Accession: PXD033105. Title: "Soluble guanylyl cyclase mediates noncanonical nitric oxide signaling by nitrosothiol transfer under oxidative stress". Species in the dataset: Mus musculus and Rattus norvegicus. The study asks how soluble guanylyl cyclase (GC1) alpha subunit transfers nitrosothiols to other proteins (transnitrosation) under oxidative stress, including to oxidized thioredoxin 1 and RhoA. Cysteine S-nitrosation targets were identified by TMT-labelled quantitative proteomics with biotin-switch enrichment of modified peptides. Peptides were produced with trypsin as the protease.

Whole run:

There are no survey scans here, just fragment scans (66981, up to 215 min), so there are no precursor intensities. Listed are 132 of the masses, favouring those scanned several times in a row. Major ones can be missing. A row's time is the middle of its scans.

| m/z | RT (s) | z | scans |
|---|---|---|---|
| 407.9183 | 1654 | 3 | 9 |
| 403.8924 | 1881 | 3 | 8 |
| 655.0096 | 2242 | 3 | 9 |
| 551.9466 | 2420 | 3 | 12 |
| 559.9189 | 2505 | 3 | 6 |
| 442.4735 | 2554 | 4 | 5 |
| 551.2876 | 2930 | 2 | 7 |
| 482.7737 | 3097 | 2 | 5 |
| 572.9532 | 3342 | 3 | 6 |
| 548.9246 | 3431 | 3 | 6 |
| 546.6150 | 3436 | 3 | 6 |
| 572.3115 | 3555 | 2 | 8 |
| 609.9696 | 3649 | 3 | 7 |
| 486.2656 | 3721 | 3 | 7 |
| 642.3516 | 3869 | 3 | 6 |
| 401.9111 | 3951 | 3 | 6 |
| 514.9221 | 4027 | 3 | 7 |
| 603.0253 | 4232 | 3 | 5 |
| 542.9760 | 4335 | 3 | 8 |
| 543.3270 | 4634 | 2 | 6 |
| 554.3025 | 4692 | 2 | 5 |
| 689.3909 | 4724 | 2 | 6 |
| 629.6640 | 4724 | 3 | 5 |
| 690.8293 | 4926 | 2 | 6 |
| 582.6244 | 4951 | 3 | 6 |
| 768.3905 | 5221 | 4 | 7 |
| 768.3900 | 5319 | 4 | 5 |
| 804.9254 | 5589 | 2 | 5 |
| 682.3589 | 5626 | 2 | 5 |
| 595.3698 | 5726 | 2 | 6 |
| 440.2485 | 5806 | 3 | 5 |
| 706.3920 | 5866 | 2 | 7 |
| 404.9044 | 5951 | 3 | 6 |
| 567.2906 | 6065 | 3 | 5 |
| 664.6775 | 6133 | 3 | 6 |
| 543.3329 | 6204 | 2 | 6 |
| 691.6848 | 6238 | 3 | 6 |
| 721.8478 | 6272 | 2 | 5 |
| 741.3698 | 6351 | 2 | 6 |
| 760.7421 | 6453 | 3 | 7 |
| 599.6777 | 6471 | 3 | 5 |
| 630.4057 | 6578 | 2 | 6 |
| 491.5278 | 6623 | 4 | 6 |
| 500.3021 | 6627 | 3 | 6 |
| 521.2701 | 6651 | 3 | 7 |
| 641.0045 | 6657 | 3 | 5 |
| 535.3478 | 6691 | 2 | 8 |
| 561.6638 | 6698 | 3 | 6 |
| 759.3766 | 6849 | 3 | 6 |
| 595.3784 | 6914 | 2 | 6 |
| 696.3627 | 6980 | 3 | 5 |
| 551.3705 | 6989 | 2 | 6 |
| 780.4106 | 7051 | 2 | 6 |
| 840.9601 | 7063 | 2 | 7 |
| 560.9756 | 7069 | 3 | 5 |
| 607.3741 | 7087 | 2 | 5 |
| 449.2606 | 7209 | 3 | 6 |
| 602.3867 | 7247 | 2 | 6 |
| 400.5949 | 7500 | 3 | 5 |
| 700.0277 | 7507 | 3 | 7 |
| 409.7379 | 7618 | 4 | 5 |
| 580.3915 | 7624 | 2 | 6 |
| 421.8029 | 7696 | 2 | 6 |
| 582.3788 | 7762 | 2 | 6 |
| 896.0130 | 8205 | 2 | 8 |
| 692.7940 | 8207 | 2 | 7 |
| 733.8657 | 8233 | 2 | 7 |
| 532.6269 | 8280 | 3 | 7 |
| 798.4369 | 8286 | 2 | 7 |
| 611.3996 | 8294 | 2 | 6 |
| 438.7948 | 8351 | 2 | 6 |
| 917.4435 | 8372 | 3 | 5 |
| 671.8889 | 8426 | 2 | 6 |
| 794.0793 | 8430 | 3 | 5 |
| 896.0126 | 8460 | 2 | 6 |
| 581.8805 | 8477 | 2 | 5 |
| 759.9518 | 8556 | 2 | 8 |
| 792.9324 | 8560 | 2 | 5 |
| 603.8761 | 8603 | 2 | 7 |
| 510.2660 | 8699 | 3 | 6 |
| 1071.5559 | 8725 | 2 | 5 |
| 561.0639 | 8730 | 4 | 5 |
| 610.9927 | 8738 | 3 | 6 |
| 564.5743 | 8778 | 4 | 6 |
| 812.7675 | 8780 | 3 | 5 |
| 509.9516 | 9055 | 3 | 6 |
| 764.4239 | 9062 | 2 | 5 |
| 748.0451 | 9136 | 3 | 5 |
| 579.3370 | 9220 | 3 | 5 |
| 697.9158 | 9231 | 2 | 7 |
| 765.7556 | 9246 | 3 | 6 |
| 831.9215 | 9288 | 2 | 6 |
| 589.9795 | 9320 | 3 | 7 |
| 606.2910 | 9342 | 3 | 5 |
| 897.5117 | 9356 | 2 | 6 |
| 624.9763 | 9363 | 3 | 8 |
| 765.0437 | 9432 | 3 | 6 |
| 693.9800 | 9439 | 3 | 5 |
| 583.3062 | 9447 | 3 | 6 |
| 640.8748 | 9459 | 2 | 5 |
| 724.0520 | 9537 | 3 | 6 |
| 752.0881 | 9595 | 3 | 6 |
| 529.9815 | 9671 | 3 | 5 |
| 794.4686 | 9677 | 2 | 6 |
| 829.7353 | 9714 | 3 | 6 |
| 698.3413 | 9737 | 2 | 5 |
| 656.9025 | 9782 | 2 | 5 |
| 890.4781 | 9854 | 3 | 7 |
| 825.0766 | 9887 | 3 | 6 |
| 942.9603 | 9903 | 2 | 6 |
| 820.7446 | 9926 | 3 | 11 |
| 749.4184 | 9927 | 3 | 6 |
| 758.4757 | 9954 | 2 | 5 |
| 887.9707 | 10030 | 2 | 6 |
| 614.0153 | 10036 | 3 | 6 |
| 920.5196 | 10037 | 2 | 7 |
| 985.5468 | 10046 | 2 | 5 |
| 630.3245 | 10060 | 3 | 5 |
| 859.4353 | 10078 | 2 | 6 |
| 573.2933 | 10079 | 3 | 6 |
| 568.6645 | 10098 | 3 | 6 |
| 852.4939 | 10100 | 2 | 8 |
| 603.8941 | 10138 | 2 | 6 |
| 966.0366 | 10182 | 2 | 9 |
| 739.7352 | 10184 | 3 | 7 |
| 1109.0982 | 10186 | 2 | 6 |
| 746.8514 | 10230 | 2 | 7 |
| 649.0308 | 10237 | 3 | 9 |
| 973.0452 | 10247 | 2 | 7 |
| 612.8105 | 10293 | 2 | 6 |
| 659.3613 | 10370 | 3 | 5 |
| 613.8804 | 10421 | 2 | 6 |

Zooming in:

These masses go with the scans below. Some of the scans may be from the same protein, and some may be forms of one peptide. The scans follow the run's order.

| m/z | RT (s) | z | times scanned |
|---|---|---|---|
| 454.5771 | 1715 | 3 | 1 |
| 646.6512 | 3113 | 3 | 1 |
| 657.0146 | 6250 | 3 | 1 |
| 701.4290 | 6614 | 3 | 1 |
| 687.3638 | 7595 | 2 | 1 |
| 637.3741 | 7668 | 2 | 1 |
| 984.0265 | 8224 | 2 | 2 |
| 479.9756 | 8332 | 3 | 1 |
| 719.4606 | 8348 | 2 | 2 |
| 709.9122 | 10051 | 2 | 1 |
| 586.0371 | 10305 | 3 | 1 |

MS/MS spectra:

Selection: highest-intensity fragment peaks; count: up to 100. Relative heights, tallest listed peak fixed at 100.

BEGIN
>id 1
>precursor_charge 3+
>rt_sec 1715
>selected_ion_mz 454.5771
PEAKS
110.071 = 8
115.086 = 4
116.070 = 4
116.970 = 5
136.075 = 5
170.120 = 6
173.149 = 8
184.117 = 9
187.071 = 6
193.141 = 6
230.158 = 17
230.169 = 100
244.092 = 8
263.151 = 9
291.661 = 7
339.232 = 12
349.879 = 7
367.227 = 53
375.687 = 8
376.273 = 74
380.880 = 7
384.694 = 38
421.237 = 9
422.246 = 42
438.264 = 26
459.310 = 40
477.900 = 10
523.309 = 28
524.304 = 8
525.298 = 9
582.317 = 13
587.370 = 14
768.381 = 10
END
Candidates, best first:
1. (tmt)-HASGEGAM(ox)K(tmt): 99%
Annotated peaks:
110.071 imm. H
184.117 b1(2+)
187.071 internal-GE
230.169 tag ion
244.092 internal-GEG
263.151 b3(2+)
291.661 b4(2+)
339.232 a1
367.227 b1
375.687 b6-H2O(2+)
376.273 y1
384.694 b6(2+)
438.264 b2
459.310 y2-CH4SO
523.309 y2
525.298 b3
582.317 b4
587.370 y4-CH4SO
768.381 b6

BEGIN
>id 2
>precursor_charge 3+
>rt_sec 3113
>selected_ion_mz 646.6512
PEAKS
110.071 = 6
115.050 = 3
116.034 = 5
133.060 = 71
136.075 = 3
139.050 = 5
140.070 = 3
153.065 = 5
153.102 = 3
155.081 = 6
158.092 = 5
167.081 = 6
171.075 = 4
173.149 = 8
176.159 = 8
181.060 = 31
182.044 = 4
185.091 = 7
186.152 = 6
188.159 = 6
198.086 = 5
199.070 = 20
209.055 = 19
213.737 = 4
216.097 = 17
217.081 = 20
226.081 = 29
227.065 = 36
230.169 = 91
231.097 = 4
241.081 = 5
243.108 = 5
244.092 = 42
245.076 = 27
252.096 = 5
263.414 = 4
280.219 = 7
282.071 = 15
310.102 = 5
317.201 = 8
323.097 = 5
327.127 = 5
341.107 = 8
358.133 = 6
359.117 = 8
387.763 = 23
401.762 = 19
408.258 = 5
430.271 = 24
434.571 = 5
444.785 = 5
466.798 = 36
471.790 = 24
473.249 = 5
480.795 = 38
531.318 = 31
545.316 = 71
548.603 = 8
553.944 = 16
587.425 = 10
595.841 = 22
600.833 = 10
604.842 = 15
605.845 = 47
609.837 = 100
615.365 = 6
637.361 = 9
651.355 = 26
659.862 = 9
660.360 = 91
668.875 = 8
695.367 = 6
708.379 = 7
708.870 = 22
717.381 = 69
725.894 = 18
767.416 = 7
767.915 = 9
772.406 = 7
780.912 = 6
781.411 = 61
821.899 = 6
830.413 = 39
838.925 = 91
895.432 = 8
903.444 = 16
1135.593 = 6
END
Candidates, best first:
1. (tmt)-K(tmt)NTGTEETNQDEN: 99%
Annotated peaks:
115.050 y1-H2O
116.034 y1-NH3
133.060 y1
198.086 internal-NT-H2O
216.097 internal-NT
230.169 tag ion
231.097 internal-TE
243.108 internal-NQ
244.092 y2-H2O
245.076 y2-NH3
358.133 internal-NQD
359.117 y3-H2O
401.762 b3(2+)
430.271 b4(2+)
471.790 b5-H2O(2+)
480.795 b5(2+)
545.316 b6(2+)
587.425 b1
600.833 b7-H2O(2+)
609.837 b7(2+)
651.355 b8-H2O(2+)
660.360 b8(2+)
708.379 b9-H2O(2+)
708.870 b9-NH3(2+)
717.381 b9(2+)
772.406 b10-H2O(2+)
781.411 b10(2+)
830.413 b11-NH3(2+)
838.925 b11(2+)
903.444 b12(2+)

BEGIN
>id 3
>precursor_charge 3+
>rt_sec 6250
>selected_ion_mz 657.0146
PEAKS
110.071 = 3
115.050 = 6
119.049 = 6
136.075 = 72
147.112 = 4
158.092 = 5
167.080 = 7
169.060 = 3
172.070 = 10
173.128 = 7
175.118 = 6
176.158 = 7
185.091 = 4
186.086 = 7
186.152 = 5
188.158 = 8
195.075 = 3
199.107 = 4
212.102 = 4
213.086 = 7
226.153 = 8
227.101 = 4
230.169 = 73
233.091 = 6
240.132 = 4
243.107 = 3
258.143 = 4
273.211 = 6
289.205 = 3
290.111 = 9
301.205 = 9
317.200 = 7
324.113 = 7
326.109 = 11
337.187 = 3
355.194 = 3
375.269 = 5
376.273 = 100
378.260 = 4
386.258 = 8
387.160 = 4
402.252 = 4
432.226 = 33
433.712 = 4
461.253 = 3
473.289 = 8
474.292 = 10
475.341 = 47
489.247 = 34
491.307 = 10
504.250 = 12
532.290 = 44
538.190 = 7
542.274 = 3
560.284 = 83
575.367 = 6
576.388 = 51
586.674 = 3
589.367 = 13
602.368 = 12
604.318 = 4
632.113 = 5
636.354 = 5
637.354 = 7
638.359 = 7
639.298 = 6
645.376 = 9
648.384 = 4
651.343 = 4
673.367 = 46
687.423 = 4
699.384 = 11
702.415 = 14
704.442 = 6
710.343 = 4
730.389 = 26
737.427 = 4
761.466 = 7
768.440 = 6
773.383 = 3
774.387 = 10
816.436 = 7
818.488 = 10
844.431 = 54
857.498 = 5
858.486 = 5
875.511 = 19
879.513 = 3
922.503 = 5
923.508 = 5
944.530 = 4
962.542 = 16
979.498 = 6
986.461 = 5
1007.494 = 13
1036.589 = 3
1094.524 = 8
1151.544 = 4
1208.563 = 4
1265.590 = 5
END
Candidates, best first:
1. (tmt)-SDGAIGNYSGGGQTVK(tmt): 99%
Annotated peaks:
115.050 internal-GG
136.075 imm. Y
158.092 internal-GQ-CO
172.070 internal-GN
186.086 internal-GQ
230.169 tag ion
243.107 internal-GGQ
289.205 a1
317.200 b1
376.273 y1
432.226 b2
461.253 a3
475.341 y2
489.247 b3
532.290 a4
542.274 b4-H2O
560.284 b4
576.388 y3
645.376 a5
651.343 parent-NH3(3+)
673.367 b5
687.423 y4-NH3
704.442 y4
730.389 b6
761.466 y5
816.436 a7
818.488 y6
844.431 b7
857.498 y7-H2O
858.486 y7-NH3
875.511 y7
944.530 y8-H2O
962.542 y8
979.498 a8
1007.494 b8
1094.524 b9
1151.544 b10
1208.563 b11
1265.590 b12

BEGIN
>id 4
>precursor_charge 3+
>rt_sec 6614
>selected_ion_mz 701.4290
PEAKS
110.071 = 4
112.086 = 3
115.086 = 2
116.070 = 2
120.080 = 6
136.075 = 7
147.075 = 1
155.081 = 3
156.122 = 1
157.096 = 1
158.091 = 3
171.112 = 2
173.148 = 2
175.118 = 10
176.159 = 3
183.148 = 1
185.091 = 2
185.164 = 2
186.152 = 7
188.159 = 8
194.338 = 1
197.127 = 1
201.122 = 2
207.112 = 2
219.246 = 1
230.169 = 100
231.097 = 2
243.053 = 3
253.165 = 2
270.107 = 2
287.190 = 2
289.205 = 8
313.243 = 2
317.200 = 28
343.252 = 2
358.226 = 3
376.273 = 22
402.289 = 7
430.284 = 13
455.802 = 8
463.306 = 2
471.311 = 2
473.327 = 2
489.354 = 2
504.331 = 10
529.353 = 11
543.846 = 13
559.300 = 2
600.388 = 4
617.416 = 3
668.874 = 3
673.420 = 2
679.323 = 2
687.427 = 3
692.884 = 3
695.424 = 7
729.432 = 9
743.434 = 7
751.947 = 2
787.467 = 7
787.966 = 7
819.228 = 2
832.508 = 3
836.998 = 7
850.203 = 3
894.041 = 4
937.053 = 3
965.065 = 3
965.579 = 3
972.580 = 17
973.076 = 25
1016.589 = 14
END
Candidates, best first:
1. (tmt)-SIVAEK(tmt)PSSQLQK(tmt): 99%
Annotated peaks:
230.169 tag ion
289.205 a1
317.200 b1
376.273 y1
402.289 a2
430.284 b2
504.331 y2
529.353 b3
543.846 b6(2+)
600.388 b4
617.416 y3
687.427 y8(2+)
695.424 parent-H2O(3+)
729.432 b5
743.434 b10(2+)
751.947 y9(2+)
787.467 y10(2+)
787.966 y10(2+) iso1
832.508 y5
836.998 y11(2+)
1016.589 y7

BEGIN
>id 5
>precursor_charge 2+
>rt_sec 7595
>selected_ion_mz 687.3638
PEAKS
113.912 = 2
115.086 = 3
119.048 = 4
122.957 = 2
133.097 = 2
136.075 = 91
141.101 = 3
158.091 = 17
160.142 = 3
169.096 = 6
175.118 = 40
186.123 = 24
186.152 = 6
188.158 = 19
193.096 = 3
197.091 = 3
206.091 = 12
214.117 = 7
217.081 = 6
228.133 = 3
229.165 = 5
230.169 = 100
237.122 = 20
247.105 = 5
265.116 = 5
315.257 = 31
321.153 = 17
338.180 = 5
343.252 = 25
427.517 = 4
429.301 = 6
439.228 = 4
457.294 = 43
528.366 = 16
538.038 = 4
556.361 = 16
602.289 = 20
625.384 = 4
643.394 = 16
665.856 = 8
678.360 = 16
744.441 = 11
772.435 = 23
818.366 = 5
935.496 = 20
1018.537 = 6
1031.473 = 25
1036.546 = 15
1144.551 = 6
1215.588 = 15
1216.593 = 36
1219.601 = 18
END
Candidates, best first:
1. (tmt)-INVSEYTYR: 99%
Annotated peaks:
136.075 imm. Y
158.091 y1-NH3
175.118 y1
186.123 internal-NV-CO
214.117 internal-NV
217.081 internal-SE
230.169 tag ion
237.122 internal-YT-CO
247.105 internal-YT-H2O
265.116 internal-YT
315.257 a1
321.153 y2-NH3
338.180 y2
343.252 b1
429.301 a2
439.228 y3
457.294 b2
528.366 a3
556.361 b3
602.289 y4
625.384 b4-H2O
643.394 b4
678.360 parent-H2O(2+)
744.441 a5
772.435 b5
818.366 y6
935.496 b6
1018.537 b7-H2O
1031.473 y8
1036.546 b7

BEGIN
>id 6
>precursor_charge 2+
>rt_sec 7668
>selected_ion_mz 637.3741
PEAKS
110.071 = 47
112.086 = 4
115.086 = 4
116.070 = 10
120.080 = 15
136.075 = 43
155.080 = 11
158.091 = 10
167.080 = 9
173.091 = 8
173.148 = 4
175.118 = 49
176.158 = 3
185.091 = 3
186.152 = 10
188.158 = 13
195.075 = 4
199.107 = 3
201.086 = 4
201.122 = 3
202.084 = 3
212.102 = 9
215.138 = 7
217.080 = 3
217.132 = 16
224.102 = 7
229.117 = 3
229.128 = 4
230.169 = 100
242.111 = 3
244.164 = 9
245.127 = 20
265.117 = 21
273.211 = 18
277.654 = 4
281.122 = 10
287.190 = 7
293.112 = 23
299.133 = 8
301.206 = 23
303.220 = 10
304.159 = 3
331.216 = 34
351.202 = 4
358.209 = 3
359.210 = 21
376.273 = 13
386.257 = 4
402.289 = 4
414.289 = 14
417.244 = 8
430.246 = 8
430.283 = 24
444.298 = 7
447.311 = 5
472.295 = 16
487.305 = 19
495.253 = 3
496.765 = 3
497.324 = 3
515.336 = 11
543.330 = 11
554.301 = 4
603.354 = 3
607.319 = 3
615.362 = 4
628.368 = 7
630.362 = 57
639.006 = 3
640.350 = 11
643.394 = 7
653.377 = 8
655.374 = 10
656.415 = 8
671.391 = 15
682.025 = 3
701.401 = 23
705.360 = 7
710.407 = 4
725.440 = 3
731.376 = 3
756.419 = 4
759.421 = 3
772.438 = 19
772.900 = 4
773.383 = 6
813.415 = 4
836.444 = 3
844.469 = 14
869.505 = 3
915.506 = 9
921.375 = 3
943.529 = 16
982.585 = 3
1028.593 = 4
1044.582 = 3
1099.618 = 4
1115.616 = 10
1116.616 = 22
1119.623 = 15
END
Candidates, best first:
1. (tmt)-TVGPSPFLAR: 99%
Annotated peaks:
112.086 imm. R-NH3
120.080 imm. F
158.091 y1-NH3
175.118 y1
224.102 internal-GPS-H2O
229.128 y2-NH3
230.169 tag ion
242.111 internal-GPS
303.220 a1
331.216 b1
358.209 internal-PFL
402.289 a2
430.283 b2
487.305 b3
603.354 y5
628.368 parent-H2O(2+)
643.394 a5
653.377 b5-H2O
671.391 b5
844.469 y8
915.506 b7
943.529 y9
1028.593 b8
1099.618 b9

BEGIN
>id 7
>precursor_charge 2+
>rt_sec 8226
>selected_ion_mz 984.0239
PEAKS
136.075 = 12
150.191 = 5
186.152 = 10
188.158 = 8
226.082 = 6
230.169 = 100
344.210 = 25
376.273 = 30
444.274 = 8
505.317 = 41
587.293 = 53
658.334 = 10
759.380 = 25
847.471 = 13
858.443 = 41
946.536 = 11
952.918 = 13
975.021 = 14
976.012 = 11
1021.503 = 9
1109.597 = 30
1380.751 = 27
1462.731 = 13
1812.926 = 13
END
Candidates, best first:
1. (tmt)-NQDATVYVGGLDEK(tmt): 99%
Annotated peaks:
136.075 imm. Y
230.169 tag ion
344.210 b1
376.273 y1
444.274 a2
505.317 y2
587.293 b3
658.334 b4
759.380 b5
847.471 y6
858.443 b6
946.536 y7
975.021 parent-H2O(2+)
1021.503 b7
1109.597 y8
1380.751 y11
1462.731 b12

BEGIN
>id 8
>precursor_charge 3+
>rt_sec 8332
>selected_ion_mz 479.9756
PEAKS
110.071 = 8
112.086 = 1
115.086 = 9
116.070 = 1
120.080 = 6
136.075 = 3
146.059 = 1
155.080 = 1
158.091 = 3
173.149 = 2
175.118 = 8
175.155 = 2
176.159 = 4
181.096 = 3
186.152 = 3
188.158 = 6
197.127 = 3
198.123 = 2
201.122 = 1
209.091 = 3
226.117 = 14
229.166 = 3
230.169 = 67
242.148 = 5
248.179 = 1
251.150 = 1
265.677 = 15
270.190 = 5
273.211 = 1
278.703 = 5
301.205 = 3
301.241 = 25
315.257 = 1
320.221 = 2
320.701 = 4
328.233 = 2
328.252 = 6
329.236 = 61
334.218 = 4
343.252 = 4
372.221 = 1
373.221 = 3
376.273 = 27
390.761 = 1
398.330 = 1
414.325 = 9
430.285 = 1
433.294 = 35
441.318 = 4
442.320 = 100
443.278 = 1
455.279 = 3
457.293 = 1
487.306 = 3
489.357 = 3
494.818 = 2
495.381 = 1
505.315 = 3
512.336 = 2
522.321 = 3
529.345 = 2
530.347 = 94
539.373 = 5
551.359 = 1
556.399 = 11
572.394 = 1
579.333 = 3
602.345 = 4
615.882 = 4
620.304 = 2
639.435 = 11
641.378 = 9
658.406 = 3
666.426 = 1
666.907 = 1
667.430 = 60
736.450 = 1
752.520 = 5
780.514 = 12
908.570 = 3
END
Candidates, best first:
1. (tmt)-VLPQLQPGK(tmt): 99%
Annotated peaks:
155.080 internal-PG
198.123 internal-PQ-CO
226.117 internal-PQ
230.169 tag ion
242.148 internal-QL
265.677 y3(2+)
301.241 a1
329.236 b1
376.273 y1
414.325 a2
433.294 y2
442.320 b2
512.336 y3-H2O
530.347 y3
539.373 b3
639.435 a4
641.378 y4-NH3
658.406 y4
667.430 b4
752.520 a5
780.514 b5
908.570 b6

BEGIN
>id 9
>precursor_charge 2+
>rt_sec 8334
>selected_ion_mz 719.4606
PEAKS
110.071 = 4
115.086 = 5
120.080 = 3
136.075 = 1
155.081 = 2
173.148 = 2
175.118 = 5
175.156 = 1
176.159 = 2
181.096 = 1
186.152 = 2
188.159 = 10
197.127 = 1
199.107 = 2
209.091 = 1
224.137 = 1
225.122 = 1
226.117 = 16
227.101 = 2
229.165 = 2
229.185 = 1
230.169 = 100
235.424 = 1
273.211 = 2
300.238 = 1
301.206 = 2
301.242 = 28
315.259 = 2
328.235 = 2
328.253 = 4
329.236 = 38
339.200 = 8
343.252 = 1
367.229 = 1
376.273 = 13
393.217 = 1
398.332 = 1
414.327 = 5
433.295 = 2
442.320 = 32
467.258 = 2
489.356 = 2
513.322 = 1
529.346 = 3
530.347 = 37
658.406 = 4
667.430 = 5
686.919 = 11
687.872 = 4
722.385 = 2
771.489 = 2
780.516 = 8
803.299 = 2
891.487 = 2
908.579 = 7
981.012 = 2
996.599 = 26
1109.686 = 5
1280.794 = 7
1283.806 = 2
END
The same neutral mass as scan 8, at another charge and at about the same time. The peaks in common include scan 8's b2, b4, b5, b6, y1, y2, y3 and y4.
Candidates, best first:
1. (tmt)-VLPQLQPGK(tmt): 99%
Annotated peaks:
155.081 internal-PG
226.117 internal-PQ
230.169 tag ion
301.242 a1
329.236 b1
339.200 internal-LPQ
376.273 y1
414.327 a2
433.295 y2
442.320 b2
467.258 internal-PQLQ
513.322 y3-NH3
530.347 y3
658.406 y4
667.430 b4
771.489 y5
780.516 b5
908.579 b6
996.599 y7
1109.686 y8

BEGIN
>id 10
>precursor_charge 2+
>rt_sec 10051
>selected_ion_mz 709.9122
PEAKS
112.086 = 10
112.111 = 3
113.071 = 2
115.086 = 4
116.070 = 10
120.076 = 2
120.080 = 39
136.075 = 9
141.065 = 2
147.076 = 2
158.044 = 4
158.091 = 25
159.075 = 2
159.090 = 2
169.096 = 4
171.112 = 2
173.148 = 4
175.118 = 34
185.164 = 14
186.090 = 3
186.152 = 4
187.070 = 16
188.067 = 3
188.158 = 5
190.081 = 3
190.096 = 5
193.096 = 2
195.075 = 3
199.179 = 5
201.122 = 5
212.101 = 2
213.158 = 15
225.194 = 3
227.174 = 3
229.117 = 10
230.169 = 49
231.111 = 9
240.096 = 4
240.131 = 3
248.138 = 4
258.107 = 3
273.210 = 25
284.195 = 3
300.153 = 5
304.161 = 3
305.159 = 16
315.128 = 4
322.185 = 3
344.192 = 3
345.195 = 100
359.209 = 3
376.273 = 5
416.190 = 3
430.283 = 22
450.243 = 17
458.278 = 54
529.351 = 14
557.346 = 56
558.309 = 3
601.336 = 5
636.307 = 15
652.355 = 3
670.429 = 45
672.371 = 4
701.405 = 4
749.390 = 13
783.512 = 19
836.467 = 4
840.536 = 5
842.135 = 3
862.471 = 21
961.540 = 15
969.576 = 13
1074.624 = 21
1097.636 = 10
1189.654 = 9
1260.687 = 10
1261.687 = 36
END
Candidates, best first:
1. (tmt)-DLVLLGEQFR: 99%
Annotated peaks:
112.086 imm. R-NH3
120.080 imm. F
158.091 y1-NH3
159.075 internal-GE-CO
171.112 internal-LG
175.118 y1
185.164 internal-LV-CO
187.070 internal-GE
199.179 internal-LL-CO
213.158 internal-LV
227.174 internal-LL
230.169 tag ion
240.096 internal-EQ-H2O
258.107 internal-EQ
284.195 internal-LLG
300.153 internal-LGE
305.159 y2-NH3
315.128 internal-GEQ
322.185 y2
345.195 b1
430.283 a2
450.243 y3
458.278 b2
529.351 a3
557.346 b3
636.307 y5
670.429 b4
749.390 y6
783.512 b5
840.536 b6
862.471 y7
961.540 y8
969.576 b7
1074.624 y9
1097.636 b8

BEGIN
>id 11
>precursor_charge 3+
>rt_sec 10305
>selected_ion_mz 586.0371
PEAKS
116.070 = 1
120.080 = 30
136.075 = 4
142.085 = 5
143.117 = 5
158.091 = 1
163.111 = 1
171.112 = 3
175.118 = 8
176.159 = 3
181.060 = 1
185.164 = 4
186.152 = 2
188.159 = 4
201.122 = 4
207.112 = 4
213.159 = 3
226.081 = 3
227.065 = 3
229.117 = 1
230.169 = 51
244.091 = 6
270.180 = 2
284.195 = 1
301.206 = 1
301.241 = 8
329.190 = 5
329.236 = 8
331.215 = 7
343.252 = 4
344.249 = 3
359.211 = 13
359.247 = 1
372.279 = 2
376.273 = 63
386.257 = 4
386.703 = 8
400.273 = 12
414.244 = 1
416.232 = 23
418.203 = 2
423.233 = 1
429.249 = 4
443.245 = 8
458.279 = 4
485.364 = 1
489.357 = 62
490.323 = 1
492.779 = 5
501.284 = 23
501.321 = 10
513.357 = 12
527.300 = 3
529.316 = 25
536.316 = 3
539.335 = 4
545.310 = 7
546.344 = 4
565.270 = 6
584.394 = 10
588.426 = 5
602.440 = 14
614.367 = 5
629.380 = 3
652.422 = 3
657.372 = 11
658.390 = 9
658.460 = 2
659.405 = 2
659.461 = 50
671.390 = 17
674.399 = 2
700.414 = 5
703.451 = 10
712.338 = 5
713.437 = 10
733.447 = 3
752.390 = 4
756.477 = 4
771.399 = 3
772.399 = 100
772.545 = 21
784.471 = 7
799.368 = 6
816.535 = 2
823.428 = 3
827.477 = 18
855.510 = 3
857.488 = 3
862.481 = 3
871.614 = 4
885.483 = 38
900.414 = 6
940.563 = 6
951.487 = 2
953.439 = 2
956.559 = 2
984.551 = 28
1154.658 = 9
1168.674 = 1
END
Candidates, best first:
1. (tmt)-EGLQDIVIGIIK(tmt): 99%
Annotated peaks:
143.117 internal-GL-CO
171.112 internal-GL
185.164 internal-IV-CO
201.122 internal-DI-CO
213.159 internal-IV
229.117 internal-DI
230.169 tag ion
244.091 internal-QD
270.180 internal-VIG
284.195 internal-IGI
331.215 a1
359.211 b1
359.247 y1-NH3
376.273 y1
416.232 b2
489.357 y2
501.321 a3
529.316 b3
602.440 y3
629.380 a4
657.372 b4
659.461 y4
772.399 b5
772.545 y5
857.488 a6
871.614 y6
885.483 b6
956.559 a7
984.551 b7
1154.658 b9
Probable co-eluting peptide: (tmt)-EVSIFGAASELFTR (3+), giving y1 175.118, y3 423.233, b2 458.279, y4 536.316, b3 545.310, b4 658.390, y6 752.390, y7 823.428, b6 862.481, y9 951.487

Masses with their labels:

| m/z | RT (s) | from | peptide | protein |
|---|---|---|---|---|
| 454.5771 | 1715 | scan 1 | (tmt)-HASGEGAM(ox)K(tmt) | Gucy1b1 |
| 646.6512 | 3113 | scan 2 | (tmt)-K(tmt)NTGTEETNQDEN | Gucy1b1 |
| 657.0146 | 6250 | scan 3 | (tmt)-SDGAIGNYSGGGQTVK(tmt) | Mgmt |
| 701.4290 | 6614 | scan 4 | (tmt)-SIVAEK(tmt)PSSQLQK(tmt) | Eepd1 |
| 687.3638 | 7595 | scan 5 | (tmt)-INVSEYTYR | Gucy1b1 |
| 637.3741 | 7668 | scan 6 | (tmt)-TVGPSPFLAR | Eepd1 |
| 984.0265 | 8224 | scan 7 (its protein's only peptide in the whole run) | (tmt)-NQDATVYVGGLDEK(tmt) | Sf3b4 (rests on one peptide) |
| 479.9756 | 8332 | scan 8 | (tmt)-VLPQLQPGK(tmt) | Gucy1b1 |
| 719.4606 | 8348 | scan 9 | (tmt)-VLPQLQPGK(tmt) | Gucy1b1 |
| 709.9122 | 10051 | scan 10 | (tmt)-DLVLLGEQFR | Gucy1b1 |
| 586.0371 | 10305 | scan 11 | (tmt)-EGLQDIVIGIIK(tmt) | Gucy1b1 |

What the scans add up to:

- Scans 1, 2, 5, 8, 9, 10 and 11: 6 peptides of Guanylate cyclase soluble subunit beta-1 (Gucy1b1, P20595, Rattus norvegicus). These scans cover residues 140-151, 239-247, 351-360, 437-445, 562-570 and 607-619 of its 619 residues.
- Scans 4 and 6: 2 peptides of Endonuclease/exonuclease/phosphatase family domain-containing protein 1 (Eepd1, Q5XI74, Rattus norvegicus). These scans cover residues 335-347 and 381-390 of its 569 residues.